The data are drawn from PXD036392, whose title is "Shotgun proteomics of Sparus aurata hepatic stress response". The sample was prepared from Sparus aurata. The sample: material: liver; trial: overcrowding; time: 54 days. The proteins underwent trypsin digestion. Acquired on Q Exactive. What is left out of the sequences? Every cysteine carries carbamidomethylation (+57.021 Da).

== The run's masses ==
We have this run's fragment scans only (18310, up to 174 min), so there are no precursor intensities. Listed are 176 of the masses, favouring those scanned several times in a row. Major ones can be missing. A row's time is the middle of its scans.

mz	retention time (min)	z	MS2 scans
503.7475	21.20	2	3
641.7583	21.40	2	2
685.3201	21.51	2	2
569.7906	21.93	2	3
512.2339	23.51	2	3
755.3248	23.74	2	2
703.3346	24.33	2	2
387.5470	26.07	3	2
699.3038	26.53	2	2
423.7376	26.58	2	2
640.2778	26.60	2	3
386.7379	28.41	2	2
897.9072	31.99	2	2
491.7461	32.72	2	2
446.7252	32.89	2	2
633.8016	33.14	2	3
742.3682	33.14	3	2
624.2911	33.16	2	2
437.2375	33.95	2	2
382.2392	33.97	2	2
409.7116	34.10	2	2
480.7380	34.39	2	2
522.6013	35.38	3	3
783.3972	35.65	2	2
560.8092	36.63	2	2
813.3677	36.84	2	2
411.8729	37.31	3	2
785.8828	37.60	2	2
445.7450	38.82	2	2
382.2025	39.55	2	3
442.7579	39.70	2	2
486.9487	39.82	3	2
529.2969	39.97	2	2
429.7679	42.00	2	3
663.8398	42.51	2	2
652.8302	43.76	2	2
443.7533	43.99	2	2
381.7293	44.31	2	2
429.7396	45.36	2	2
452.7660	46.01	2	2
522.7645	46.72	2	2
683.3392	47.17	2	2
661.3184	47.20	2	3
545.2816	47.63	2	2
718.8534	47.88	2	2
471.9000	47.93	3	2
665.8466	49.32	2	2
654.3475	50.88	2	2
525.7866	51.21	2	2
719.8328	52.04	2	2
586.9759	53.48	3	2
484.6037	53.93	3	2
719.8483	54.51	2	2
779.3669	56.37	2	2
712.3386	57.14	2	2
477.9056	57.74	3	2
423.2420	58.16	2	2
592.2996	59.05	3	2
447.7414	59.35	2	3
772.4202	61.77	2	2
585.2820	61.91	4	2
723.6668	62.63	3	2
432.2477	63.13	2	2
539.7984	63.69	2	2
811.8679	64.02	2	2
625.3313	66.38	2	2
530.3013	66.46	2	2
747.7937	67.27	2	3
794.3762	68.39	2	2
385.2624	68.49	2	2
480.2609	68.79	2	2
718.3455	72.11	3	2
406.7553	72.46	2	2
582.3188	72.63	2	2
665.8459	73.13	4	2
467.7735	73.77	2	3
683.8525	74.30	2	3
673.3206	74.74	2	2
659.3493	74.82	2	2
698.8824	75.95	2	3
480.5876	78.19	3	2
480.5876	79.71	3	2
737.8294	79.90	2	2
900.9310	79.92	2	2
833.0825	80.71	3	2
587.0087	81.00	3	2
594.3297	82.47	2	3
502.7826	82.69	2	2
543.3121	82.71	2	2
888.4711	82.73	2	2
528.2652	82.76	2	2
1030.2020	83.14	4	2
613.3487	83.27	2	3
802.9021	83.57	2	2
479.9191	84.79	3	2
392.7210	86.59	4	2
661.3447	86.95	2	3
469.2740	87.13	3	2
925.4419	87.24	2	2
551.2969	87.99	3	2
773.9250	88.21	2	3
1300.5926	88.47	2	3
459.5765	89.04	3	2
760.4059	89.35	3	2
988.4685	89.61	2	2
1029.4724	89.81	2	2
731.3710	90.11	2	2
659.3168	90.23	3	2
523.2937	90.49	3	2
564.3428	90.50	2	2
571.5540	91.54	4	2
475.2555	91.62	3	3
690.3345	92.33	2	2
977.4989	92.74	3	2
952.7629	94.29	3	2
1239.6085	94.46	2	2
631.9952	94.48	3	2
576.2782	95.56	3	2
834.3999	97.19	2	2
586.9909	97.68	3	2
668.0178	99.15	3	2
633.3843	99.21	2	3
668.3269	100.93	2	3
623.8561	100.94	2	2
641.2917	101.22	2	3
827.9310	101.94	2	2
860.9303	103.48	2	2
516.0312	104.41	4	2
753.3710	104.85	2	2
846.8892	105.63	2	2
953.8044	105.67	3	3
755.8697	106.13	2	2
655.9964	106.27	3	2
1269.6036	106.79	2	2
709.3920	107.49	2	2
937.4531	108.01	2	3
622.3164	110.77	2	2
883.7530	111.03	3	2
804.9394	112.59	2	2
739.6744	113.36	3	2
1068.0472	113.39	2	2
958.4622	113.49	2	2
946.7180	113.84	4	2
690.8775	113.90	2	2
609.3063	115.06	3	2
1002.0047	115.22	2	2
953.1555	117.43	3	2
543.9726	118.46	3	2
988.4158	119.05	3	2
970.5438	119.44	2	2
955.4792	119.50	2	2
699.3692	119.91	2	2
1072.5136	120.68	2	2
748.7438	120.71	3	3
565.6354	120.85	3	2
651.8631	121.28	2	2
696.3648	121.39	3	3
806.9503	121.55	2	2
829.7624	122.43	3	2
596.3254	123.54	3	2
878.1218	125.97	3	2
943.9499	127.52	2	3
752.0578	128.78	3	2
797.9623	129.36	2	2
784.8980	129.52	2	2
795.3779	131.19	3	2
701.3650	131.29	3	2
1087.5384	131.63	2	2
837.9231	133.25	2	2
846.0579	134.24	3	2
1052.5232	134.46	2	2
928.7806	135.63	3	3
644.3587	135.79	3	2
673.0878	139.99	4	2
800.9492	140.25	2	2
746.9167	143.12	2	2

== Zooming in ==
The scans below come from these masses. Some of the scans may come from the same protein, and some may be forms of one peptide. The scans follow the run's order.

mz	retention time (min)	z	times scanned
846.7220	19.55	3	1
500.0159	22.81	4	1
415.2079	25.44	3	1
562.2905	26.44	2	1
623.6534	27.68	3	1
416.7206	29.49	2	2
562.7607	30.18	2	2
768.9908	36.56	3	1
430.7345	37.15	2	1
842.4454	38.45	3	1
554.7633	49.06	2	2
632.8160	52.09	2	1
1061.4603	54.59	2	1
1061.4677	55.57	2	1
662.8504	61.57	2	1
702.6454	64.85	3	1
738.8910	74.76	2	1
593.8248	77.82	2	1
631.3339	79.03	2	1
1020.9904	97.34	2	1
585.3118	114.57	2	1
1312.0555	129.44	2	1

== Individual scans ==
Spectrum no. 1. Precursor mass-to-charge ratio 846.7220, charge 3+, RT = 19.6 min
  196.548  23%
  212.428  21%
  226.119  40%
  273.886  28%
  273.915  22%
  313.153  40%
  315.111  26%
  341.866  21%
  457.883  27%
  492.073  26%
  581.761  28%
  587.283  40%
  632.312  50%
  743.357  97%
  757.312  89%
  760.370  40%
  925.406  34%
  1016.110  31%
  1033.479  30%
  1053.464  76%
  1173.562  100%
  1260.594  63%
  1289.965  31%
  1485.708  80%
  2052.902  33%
What it could be:
1. ETSHTSNPAQPQSPTQSQSQNQR, probability 90%
Protein: Partitioning defective 3 homolog B-like (pard3bb, A0A671VEU7)
What each peak is: 226.119 = QP internal | 313.153 = PQS internal | 587.283 = y10^2+ | 632.312 = y5 | 743.357 = y13^2+ | 757.312 = b7 | 760.370 = y6 | 925.406 = b9 | 1033.479 = y19-H2O^2+ | 1053.464 = b10 | 1173.562 = y10 | 1260.594 = y11 | 1485.708 = y13

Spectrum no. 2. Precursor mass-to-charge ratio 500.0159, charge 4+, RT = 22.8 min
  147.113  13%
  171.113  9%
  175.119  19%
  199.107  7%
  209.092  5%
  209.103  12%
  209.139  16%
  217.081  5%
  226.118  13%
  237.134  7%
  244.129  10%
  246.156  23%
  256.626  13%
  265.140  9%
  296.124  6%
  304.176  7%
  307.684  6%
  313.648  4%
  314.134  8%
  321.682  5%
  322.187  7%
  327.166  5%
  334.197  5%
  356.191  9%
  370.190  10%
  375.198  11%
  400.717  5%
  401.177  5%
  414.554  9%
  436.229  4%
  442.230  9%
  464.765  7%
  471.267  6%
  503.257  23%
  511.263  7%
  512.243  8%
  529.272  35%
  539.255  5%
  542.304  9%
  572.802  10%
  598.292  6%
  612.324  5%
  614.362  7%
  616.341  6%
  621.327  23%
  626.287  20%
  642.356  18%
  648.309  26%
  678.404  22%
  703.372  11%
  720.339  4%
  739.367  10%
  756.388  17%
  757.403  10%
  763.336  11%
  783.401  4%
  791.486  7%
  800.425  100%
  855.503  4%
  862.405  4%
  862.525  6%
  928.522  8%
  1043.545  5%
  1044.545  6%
What it could be:
1. KREDINPTDKPSIQEAR, probability 99%
Protein: Carboxymethylenebutenolidase homolog (CMBL, A0A671XEN8)
What each peak is: 171.113 = PT-CO internal | 175.119 = y1 | 199.107 = PT internal | 217.081 = TD internal | 244.129 = DK internal | 246.156 = y2 | 256.626 = b4-NH3^2+ | 265.140 = b4^2+ | 296.124 = PTD-H2O internal | 314.134 = PTD internal | 321.682 = b5^2+ | 370.190 = b6-NH3^2+ | 375.198 = y3 | 400.717 = y7^2+ | 401.177 = RED internal | 414.554 = y11^3+ | 442.230 = PTDK internal | 464.765 = y8^2+ | 503.257 = y4 | 511.263 = b4-H2O | 512.243 = b4-NH3 | 529.272 = b4 | 572.802 = y10^2+ | 612.324 = y11-H2O^2+ | 614.362 = a5 | 616.341 = y5 | 621.327 = y11^2+ | 642.356 = b5 | 703.372 = y6 | 739.367 = b6-NH3 | 783.401 = y7-NH3 | 800.425 = y7 | 928.522 = y8 | 1043.545 = y9 | 1044.545 = y9 isotope

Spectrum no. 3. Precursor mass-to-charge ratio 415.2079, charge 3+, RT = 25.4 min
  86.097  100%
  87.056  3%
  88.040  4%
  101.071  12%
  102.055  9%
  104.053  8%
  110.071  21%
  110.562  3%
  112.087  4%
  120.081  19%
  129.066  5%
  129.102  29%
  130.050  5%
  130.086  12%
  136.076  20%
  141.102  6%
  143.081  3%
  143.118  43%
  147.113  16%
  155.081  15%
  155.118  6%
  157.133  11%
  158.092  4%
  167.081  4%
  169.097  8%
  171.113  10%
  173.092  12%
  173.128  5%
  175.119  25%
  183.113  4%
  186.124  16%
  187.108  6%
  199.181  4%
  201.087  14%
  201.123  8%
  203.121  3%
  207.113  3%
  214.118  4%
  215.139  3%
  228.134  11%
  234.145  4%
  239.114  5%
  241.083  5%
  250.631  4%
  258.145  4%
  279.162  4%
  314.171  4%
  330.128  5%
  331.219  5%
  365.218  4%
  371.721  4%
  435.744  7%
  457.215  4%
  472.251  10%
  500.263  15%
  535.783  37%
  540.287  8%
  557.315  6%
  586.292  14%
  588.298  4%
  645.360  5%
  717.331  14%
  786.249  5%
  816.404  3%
What it could be:
1. EALNVMNTHSK, probability 99%
Protein: Signal recognition particle subunit SRP72 (SRP72, A0A671UWD8)
What each peak is: 86.097 = immonium L/I | 87.056 = immonium N | 102.055 = a1 | 104.053 = immonium M | 110.071 = immonium H | 129.102 = y1-H2O | 130.086 = y1-NH3 | 147.113 = y1 | 173.092 = a2 | 201.087 = b2 | 234.145 = y2 | 314.171 = b3 | 457.215 = y8-NH3^2+ | 472.251 = y4 | 586.292 = y5 | 717.331 = y6 | 816.404 = y7

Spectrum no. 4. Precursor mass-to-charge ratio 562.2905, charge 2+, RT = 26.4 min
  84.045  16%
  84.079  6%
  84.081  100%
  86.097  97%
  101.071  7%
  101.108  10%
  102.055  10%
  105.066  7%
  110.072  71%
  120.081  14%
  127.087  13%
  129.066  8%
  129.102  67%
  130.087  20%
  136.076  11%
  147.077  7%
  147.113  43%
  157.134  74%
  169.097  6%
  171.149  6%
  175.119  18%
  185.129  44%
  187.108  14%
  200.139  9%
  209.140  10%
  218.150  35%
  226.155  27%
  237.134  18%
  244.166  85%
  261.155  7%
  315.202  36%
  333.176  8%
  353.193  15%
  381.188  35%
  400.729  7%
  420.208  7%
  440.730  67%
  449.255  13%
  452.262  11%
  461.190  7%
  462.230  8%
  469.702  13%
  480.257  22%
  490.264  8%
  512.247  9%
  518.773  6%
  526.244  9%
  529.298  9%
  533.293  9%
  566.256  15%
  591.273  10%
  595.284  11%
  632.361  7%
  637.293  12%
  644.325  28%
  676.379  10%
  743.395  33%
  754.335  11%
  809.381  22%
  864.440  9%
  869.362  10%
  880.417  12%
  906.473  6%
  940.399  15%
What it could be:
1. SGVHVDVDAPK, probability 99%
Protein: Keratin 18a, tandem duplicate 1 (LOC115585319, A0A671U6B7) (or a close relative)
What each peak is: 84.081 = immonium K-NH3 | 101.108 = immonium K | 110.072 = immonium H | 129.102 = y1-H2O | 130.087 = y1-NH3 | 147.113 = y1 | 226.155 = y2-H2O | 244.166 = y2 | 315.202 = y3 | 353.193 = a4 | 381.188 = b4 | 440.730 = y8^2+ | 452.262 = a5 | 480.257 = b5 | 490.264 = y9^2+ | 518.773 = y10^2+ | 529.298 = y5 | 595.284 = b6 | 644.325 = y6 | 743.395 = y7 | 809.381 = b8 | 880.417 = b9

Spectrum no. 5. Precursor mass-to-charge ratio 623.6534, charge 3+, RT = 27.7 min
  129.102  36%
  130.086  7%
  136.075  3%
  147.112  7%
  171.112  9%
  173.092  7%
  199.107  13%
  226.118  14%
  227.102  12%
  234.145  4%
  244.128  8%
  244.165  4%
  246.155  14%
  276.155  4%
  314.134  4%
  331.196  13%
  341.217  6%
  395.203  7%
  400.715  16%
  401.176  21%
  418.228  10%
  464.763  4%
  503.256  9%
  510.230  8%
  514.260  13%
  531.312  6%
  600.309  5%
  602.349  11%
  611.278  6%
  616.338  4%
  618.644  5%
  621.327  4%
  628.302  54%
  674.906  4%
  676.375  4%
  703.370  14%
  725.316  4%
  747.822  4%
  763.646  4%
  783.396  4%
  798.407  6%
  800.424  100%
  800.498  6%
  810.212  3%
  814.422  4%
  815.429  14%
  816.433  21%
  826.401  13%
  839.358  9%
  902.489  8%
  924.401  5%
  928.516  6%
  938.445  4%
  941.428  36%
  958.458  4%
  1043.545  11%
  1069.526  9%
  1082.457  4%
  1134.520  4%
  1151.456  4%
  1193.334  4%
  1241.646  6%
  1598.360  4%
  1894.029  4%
Relative to scan 2, the neutral mass is about 128.10 Da lighter. Recurring here: scan 2's y5, y6, y7, y7^2+, y8, y8^2+, y9 and y11^2+. Moved by the same mass: scan 2's b4 to 401.176 (b3 here), b5 to 514.260 (b4 here).
What it could be:
1. REDINPTDKPSIQEAR, probability 99%
Protein: Carboxymethylenebutenolidase homolog (CMBL, A0A671XEN8)
What each peak is: 171.112 = PT-CO internal | 199.107 = PT internal | 244.128 = DK internal | 246.155 = y2 | 314.134 = PTD internal | 400.715 = y7^2+ | 401.176 = b3 | 464.763 = y8^2+ | 503.256 = y4 | 514.260 = b4 | 600.309 = a5 | 611.278 = b5-NH3 | 616.338 = y5 | 621.327 = y11^2+ | 628.302 = b5 | 703.370 = y6 | 783.396 = y7-NH3 | 798.407 = a7 | 800.424 = y7 | 826.401 = b7 | 924.401 = b8-NH3 | 928.516 = y8 | 941.428 = b8 | 1043.545 = y9 | 1069.526 = b9 | 1241.646 = y11

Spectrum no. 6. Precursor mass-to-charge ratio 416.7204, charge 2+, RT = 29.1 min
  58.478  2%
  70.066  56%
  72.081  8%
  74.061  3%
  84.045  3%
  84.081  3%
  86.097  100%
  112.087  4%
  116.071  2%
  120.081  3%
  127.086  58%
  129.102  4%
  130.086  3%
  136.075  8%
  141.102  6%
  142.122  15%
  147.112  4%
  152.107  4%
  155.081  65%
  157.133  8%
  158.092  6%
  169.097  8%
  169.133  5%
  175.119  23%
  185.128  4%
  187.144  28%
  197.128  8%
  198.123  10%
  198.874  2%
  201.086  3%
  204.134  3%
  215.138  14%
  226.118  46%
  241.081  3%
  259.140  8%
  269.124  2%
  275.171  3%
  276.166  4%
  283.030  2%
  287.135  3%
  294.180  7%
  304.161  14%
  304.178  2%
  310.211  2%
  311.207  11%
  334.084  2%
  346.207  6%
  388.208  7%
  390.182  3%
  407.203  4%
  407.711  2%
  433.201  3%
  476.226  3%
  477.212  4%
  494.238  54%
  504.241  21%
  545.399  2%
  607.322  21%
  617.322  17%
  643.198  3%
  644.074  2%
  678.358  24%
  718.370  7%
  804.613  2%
What it could be:
1. GPAISMTR, probability 99%
Protein: Keratin 18a, tandem duplicate 1 (LOC115585319, A0A671U6B7) (or a close relative)
What each peak is: 70.066 = immonium P | 74.061 = immonium T | 86.097 = immonium L/I | 112.087 = immonium R-NH3 | 127.086 = a2 | 141.102 = PA-CO internal | 155.081 = b2 | 157.133 = AI-CO internal | 158.092 = y1-NH3 | 169.097 = PA internal | 175.119 = y1 | 185.128 = AI internal | 198.123 = a3 | 226.118 = b3 | 259.140 = y2-NH3 | 276.166 = y2 | 304.161 = y5^2+ | 388.208 = y7^2+ | 390.182 = y3-NH3 | 407.203 = y3 | 407.711 = p-H2O^2+ | 476.226 = y4-H2O | 477.212 = y4-NH3 | 494.238 = y4 | 607.322 = y5 | 678.358 = y6
Looks chimeric with: LTIAEER/2 at m/z 416.23, with 215.138 = b2 | 433.201 = y3 | 504.241 = y4 | 617.322 = y5 | 718.370 = y6

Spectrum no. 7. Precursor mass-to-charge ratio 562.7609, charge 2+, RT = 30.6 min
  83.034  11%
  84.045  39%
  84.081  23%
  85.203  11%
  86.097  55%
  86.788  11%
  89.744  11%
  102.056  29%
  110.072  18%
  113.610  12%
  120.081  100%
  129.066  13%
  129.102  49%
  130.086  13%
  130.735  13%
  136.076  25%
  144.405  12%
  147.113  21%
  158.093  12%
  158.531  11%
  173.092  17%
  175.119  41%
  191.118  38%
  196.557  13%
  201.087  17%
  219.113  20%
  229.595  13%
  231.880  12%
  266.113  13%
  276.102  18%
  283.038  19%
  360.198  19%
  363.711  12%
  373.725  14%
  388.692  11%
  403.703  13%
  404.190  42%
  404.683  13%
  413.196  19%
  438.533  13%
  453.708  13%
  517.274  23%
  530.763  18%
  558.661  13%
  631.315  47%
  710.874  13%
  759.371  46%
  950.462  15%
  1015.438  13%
What it could be:
1. FAM(+15.99)QNLNDR, probability 99%
Protein: Keratin 18a, tandem duplicate 1 (LOC115585319, A0A671U6B7) (or a close relative)
What each peak is: 84.045 = immonium Q-NH3 | 86.097 = immonium L/I | 120.081 = immonium F | 158.093 = y1-NH3 | 175.119 = y1 | 191.118 = a2 | 219.113 = b2 | 276.102 = M(+15.99)Q internal | 404.190 = y3 | 453.708 = y7^2+ | 517.274 = y4 | 530.763 = p-CH4SO^2+ | 631.315 = y5 | 759.371 = y6

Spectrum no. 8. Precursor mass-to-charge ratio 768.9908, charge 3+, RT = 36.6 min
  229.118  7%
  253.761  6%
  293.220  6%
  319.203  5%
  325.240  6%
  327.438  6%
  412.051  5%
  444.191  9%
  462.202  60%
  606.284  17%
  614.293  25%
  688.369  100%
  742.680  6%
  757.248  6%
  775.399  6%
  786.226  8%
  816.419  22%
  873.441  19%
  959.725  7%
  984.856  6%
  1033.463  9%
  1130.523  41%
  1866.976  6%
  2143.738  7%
What it could be:
1. DSDKEDEDSGPPCGPISTNER, probability 90%
Protein: Proteasome activator complex subunit 1 (PSME1, A0A671VJV3)
What each peak is: 606.284 = y5 | 614.293 = y11^2+ | 816.419 = y7 | 873.441 = y8 | 1033.463 = y9 | 1130.523 = y10

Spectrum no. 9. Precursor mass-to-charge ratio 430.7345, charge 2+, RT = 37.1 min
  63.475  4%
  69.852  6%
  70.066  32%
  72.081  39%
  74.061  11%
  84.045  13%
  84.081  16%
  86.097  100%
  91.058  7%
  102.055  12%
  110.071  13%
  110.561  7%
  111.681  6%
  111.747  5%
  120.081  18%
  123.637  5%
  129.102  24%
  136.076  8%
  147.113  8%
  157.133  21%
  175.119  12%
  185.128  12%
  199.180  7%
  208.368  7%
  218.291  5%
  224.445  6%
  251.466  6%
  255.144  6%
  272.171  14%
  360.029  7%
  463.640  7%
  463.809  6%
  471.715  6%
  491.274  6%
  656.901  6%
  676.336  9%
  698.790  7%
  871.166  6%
What it could be: no reliable match

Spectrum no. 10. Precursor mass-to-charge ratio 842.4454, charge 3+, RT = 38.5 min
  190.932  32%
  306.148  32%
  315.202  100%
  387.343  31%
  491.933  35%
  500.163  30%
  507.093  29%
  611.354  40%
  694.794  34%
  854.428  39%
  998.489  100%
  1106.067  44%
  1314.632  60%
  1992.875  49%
What it could be:
1. KKPSEGVTLTGISQTGSDQPAQPAK, probability 60%
2. something unlisted, probability 40%
Protein: Protein kinase C and casein kinase substrate in neurons 2 (PACSIN2, A0A671VY08), if the peptide is right
What each peak is: 315.202 = y3 | 611.354 = y6 | 854.428 = y8 | 998.489 = y10 | 1106.067 = b22^2+ | 1314.632 = y13

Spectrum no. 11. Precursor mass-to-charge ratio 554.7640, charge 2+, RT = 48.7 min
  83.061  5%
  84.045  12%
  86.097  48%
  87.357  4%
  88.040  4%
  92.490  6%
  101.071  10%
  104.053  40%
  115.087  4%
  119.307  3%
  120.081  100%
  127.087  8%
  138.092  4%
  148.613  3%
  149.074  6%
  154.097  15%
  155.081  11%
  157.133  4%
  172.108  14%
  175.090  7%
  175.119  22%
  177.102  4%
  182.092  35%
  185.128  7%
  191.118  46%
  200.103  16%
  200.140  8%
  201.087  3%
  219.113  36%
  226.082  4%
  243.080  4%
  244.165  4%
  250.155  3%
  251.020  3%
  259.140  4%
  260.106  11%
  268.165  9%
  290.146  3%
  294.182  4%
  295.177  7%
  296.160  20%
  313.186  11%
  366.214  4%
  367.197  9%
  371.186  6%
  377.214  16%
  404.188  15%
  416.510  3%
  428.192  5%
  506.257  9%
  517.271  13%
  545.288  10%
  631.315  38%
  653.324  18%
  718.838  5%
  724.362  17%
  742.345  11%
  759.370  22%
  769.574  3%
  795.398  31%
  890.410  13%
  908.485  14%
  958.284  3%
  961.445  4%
Compared with scan 7, this peptide measures about 15.99 Da lighter. Shared peaks include scan 7's b2, y1, y3, y4, y5 and y6.
What it could be:
1. FAMQNLNDR, probability 99%
Protein: Keratin 18a, tandem duplicate 1 (LOC115585319, A0A671U6B7) (or a close relative)
What each peak is: 84.045 = immonium Q-NH3 | 86.097 = immonium L/I | 88.040 = immonium D | 101.071 = immonium Q | 104.053 = immonium M | 120.081 = immonium F | 175.119 = y1 | 191.118 = a2 | 219.113 = b2 | 259.140 = y4^2+ | 260.106 = MQ internal | 290.146 = y2 | 371.186 = y6-H2O^2+ | 404.188 = y3 | 517.271 = y4 | 631.315 = y5 | 742.345 = y6-NH3 | 759.370 = y6 | 890.410 = y7 | 961.445 = y8

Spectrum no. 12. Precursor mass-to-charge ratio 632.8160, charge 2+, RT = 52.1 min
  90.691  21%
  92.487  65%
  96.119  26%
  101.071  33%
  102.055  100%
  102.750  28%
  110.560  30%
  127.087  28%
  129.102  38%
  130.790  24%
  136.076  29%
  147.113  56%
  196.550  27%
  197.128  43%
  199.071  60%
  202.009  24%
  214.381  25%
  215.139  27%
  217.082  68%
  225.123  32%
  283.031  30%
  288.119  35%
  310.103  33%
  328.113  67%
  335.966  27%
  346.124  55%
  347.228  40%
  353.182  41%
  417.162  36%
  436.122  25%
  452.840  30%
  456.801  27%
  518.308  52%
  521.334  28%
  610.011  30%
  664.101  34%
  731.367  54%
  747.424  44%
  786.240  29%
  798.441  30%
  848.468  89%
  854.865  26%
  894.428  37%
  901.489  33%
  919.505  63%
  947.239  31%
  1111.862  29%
What it could be:
1. (+42.01)-SSEATGETITVK, probability 99%
Protein: OCIA domain containing 2 (OCIAD2, A0A671YB54)
What each peak is: 102.055 = a1 | 129.102 = y1-H2O | 147.113 = y1 | 199.071 = b2-H2O | 217.082 = b2 | 288.119 = SEA internal | 328.113 = b3-H2O | 346.124 = b3 | 347.228 = y3 | 417.162 = b4 | 747.424 = y7 | 848.468 = y8 | 919.505 = y9

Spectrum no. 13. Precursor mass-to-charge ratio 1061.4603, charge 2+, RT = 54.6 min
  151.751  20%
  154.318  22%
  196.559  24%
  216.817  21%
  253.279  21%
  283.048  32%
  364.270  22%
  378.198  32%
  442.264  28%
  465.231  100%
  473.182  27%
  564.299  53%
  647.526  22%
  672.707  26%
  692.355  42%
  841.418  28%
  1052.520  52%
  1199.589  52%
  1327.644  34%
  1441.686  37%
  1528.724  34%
What it could be:
1. GGSM(+15.99)GMGSGGGAFSSSVQVSSSGK, probability 45%
2. GGSMGM(+15.99)GSGGGAFSSSVQVSSSGK, probability 45%
Protein: Keratin 18a, tandem duplicate 1 (LOC115585319, A0A671U6B7) (or a close relative)
What each peak is (first sequence): 378.198 = y4 | 465.231 = y5 | 473.182 = b6-CH4SO | 564.299 = y6 | 692.355 = y7 | 1052.520 = y11 | 1199.589 = y12 | 1327.644 = y14 | 1441.686 = y16 | 1528.724 = y17

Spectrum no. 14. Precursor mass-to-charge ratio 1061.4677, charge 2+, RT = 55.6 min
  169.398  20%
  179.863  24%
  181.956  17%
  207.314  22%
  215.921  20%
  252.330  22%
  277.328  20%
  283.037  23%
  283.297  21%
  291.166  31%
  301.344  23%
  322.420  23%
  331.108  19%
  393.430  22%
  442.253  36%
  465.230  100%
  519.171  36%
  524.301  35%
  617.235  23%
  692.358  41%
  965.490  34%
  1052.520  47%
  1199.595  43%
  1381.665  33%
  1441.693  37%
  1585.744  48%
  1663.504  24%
What it could be:
1. GGSM(+15.99)GMGSGGGAFSSSVQVSSSGK, probability 80%
2. GGSMGM(+15.99)GSGGGAFSSSVQVSSSGK, probability 5%
Protein: Keratin 18a, tandem duplicate 1 (LOC115585319, A0A671U6B7) (or a close relative)
What each peak is (first sequence): 291.166 = y3 | 331.108 = b4-H2O | 465.230 = y5 | 519.171 = b6-H2O | 617.235 = b8-CH4SO | 692.358 = y7 | 965.490 = y10 | 1052.520 = y11 | 1199.595 = y12 | 1441.693 = y16 | 1585.744 = y18

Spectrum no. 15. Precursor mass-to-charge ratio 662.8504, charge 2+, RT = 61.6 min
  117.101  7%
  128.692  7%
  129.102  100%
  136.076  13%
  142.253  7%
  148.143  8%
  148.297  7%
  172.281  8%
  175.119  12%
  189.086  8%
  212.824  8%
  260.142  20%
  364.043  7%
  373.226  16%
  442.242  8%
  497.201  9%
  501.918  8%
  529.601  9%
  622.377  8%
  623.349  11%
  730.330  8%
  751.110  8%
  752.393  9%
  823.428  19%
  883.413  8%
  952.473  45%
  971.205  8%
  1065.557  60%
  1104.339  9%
What it could be:
1. MKLEAEIATYR, probability 99%
Protein: Keratin 18a, tandem duplicate 1 (LOC115585319, A0A671U6B7) (or a close relative)
What each peak is: 136.076 = immonium Y | 175.119 = y1 | 260.142 = b2 | 373.226 = b3 | 623.349 = y5 | 752.393 = y6 | 823.428 = y7 | 952.473 = y8 | 1065.557 = y9

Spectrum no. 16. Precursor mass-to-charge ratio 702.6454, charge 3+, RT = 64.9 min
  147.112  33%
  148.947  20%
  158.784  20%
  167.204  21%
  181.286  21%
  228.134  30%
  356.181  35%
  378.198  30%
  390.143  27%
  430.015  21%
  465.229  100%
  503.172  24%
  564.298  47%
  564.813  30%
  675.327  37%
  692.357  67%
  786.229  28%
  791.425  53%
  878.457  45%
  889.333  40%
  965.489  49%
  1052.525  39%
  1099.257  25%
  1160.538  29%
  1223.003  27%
What it could be:
1. GGSMGMGSGGGAFSSSVQVSSSGK, probability 90%
Protein: Keratin 18a, tandem duplicate 1 (LOC115585319, A0A671U6B7) (or a close relative)
What each peak is: 147.112 = y1 | 228.134 = VQ internal | 378.198 = y4 | 390.143 = b5 | 465.229 = y5 | 503.172 = b6-H2O | 564.298 = y6 | 675.327 = y7-NH3 | 692.357 = y7 | 791.425 = y8 | 878.457 = y9 | 889.333 = b12-H2O | 965.489 = y10 | 1052.525 = y11

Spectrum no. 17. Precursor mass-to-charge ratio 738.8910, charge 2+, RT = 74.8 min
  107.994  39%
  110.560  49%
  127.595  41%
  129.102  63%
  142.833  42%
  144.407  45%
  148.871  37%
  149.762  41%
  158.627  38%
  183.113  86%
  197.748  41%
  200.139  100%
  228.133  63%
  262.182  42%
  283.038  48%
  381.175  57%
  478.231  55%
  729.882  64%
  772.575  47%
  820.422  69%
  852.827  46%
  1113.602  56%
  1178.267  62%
What it could be:
1. QVSTLQTQLAEMK, probability 90%
Protein: Myosin-9 (MYH9, A0A671YFK1)
What each peak is: 129.102 = y1-H2O | 200.139 = a2 | 228.133 = b2 | 478.231 = y4 | 729.882 = p-H2O^2+ | 820.422 = y7

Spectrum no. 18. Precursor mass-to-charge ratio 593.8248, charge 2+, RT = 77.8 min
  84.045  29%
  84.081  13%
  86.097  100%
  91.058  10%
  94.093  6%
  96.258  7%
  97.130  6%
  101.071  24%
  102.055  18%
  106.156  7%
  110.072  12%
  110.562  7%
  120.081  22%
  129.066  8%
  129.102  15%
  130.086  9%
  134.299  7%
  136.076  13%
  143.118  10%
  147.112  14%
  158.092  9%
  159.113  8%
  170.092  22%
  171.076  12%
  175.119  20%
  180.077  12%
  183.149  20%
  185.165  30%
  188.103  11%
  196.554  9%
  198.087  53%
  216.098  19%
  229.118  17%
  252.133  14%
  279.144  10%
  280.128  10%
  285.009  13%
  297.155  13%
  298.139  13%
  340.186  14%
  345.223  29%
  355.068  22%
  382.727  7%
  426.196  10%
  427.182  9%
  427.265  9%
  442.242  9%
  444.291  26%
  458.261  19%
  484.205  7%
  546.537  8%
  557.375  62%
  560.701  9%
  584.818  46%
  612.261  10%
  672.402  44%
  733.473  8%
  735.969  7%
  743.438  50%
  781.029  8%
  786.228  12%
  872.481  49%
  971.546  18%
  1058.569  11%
What it could be:
1. QSVEADIVGLR, probability 99%
Protein: Keratin 18a, tandem duplicate 1 (LOC115585319, A0A671U6B7) (or a close relative)
What each peak is: 84.045 = immonium E-H2O | 86.097 = immonium L/I | 101.071 = a1 | 102.055 = immonium E | 158.092 = y1-NH3 | 175.119 = y1 | 188.103 = a2 | 198.087 = b2-H2O | 216.098 = b2 | 229.118 = VE internal | 297.155 = b3-H2O | 298.139 = b3-NH3 | 345.223 = y3 | 426.196 = b4-H2O | 427.182 = b4-NH3 | 427.265 = y4-NH3 | 444.291 = y4 | 557.375 = y5 | 584.818 = p-H2O^2+ | 612.261 = b6-H2O | 672.402 = y6 | 743.438 = y7 | 872.481 = y8 | 971.546 = y9

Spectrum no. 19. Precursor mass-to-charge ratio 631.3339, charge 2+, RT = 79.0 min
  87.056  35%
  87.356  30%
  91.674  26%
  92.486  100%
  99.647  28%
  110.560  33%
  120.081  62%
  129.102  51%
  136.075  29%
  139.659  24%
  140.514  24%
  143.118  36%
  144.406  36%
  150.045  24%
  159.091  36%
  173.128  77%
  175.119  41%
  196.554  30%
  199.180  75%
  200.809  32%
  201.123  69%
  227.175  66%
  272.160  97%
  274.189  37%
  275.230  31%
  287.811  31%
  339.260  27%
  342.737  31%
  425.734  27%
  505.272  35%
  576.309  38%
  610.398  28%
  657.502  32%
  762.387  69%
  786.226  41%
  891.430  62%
What it could be:
1. SLAVEWASSGVR, probability 90%
Protein: Peroxisomal trans-2-enoyl-CoA reductase (PECR, A0A671YLE6)
What each peak is: 159.091 = immonium W | 173.128 = a2 | 175.119 = y1 | 201.123 = b2 | 272.160 = b3 | 274.189 = y2 | 505.272 = y5 | 576.309 = y6 | 762.387 = y7 | 891.430 = y8

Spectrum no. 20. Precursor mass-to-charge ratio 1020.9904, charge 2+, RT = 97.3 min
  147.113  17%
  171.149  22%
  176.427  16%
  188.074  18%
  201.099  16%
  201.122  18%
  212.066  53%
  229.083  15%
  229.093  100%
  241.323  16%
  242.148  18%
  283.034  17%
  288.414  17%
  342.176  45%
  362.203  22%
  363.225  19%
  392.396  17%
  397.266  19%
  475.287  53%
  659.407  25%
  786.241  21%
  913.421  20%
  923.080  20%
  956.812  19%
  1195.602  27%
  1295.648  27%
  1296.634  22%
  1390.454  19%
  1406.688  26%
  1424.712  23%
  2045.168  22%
What it could be:
1. NNIQM(+15.99)QTQDYEALLNTK as its M+1 isotope, probability 90%
Protein: Keratin 18a, tandem duplicate 1 (LOC115585319, A0A671U6B7) (or a close relative)
What each peak is: 147.113 = y1 | 201.099 = a2 | 212.066 = b2-NH3 | 229.093 = b2 | 242.148 = IQ internal | 342.176 = b3 | 362.203 = y3 | 475.287 = y4 | 659.407 = y6 | 1295.648 = y11 | 1406.688 = y12-NH3

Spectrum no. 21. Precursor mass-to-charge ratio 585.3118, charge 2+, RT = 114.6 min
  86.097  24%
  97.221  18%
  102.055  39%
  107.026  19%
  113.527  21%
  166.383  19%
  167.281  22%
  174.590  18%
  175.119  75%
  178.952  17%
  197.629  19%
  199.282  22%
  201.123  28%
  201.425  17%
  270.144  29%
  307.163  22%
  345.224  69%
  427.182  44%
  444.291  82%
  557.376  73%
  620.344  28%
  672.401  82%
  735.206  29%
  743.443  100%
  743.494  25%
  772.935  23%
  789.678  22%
Relative to scan 18, this peptide measures about 17.03 Da lighter. Recurring here: that scan's y1, y3, y4, y5, y6 and y7.
What it could be:
1. (-17.03)-QSVEADIVGLR, probability 99%
Protein: Keratin 18a, tandem duplicate 1 (LOC115585319, A0A671U6B7) (or a close relative)
What each peak is: 86.097 = immonium L/I | 102.055 = immonium E | 175.119 = y1 | 270.144 = a3 | 345.224 = y3 | 427.182 = b4 | 444.291 = y4 | 557.376 = y5 | 672.401 = y6 | 743.443 = y7

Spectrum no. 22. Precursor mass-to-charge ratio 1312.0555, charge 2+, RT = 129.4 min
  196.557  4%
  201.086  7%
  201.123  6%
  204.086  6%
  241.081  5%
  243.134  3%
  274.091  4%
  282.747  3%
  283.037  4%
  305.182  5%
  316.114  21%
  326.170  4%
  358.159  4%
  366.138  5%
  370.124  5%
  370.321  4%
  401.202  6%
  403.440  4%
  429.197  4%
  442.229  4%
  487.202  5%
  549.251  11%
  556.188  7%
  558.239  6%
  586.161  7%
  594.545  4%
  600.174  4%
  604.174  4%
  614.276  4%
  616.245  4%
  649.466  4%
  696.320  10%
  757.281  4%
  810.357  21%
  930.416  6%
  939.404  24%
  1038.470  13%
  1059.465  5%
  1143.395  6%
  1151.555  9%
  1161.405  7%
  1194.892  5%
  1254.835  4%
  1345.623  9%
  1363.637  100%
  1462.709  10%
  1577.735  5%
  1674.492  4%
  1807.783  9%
What it could be:
1. AEDIEEEDDDVPDLVENFDEASK, probability 99%
Protein: Transcription factor BTF3 (btf3l4, A0A671V1W6)
What each peak is: 201.086 = b2 | 243.134 = IE internal | 305.182 = y3 | 316.114 = b3 | 326.170 = PDL internal | 358.159 = EDI internal | 401.202 = a4 | 429.197 = b4 | 487.202 = EDIE internal | 549.251 = y5 | 558.239 = b5 | 696.320 = y6 | 810.357 = y7 | 939.404 = y8 | 1038.470 = y9 | 1143.395 = b10-H2O | 1151.555 = y10 | 1161.405 = b10 | 1345.623 = y12-H2O | 1363.637 = y12 | 1462.709 = y13 | 1577.735 = y14 | 1807.783 = y16

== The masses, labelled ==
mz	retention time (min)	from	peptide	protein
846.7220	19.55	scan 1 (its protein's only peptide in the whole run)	ETSHTSNPAQPQSPTQSQSQNQR	pard3bb (rests on one peptide)
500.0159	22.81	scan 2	KREDINPTDKPSIQEAR	CMBL
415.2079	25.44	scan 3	EALNVMNTHSK	SRP72
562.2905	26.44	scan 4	SGVHVDVDAPK	Keratin 18a, tandem duplicate 1 (A0A671U6B7) (or a close relative)
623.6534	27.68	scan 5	REDINPTDKPSIQEAR	CMBL
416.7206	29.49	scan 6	GPAISMTR	Keratin 18a, tandem duplicate 1 (A0A671U6B7) (or a close relative)
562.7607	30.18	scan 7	FAM(+15.99)QNLNDR	Keratin 18a, tandem duplicate 1 (A0A671U6B7) (or a close relative)
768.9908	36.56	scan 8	DSDKEDEDSGPPCGPISTNER	PSME1
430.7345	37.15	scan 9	unlabelled	-
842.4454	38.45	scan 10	KKPSEGVTLTGISQTGSDQPAQPAK (uncertain)	PACSIN2, if the peptide is right
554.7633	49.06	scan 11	FAMQNLNDR	Keratin 18a, tandem duplicate 1 (A0A671U6B7) (or a close relative)
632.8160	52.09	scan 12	(+42.01)-SSEATGETITVK	OCIAD2
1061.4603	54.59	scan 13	GGSM(+15.99)GMGSGGGAFSSSVQVSSSGK (site uncertain)	Keratin 18a, tandem duplicate 1 (A0A671U6B7) (or a close relative)
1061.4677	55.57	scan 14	GGSM(+15.99)GMGSGGGAFSSSVQVSSSGK (site uncertain)	Keratin 18a, tandem duplicate 1 (A0A671U6B7) (or a close relative)
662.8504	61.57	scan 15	MKLEAEIATYR	Keratin 18a, tandem duplicate 1 (A0A671U6B7) (or a close relative)
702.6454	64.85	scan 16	GGSMGMGSGGGAFSSSVQVSSSGK	Keratin 18a, tandem duplicate 1 (A0A671U6B7) (or a close relative)
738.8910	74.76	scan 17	QVSTLQTQLAEMK	MYH9
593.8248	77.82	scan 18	QSVEADIVGLR	Keratin 18a, tandem duplicate 1 (A0A671U6B7) (or a close relative)
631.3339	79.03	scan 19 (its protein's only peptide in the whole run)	SLAVEWASSGVR	PECR (rests on one peptide)
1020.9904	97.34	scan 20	NNIQM(+15.99)QTQDYEALLNTK as its M+1 isotope	Keratin 18a, tandem duplicate 1 (A0A671U6B7) (or a close relative)
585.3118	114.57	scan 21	(-17.03)-QSVEADIVGLR	Keratin 18a, tandem duplicate 1 (A0A671U6B7) (or a close relative)
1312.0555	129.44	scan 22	AEDIEEEDDDVPDLVENFDEASK	btf3l4

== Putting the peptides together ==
- Scans 2 and 5: 2 peptides of Carboxymethylenebutenolidase homolog (CMBL, A0A671XEN8). These scans cover residues 218-234 of its 245 residues.
- Scans 4, 6, 7, 11, 13, 14, 15, 16, 18, 20 and 21: 7 peptides of Keratin 18a, tandem duplicate 1 (LOC115585319, A0A671U6B7). These scans cover residues 16-23, 50-73, 83-91, 177-187, 232-242 and 355-382 of its 427 residues.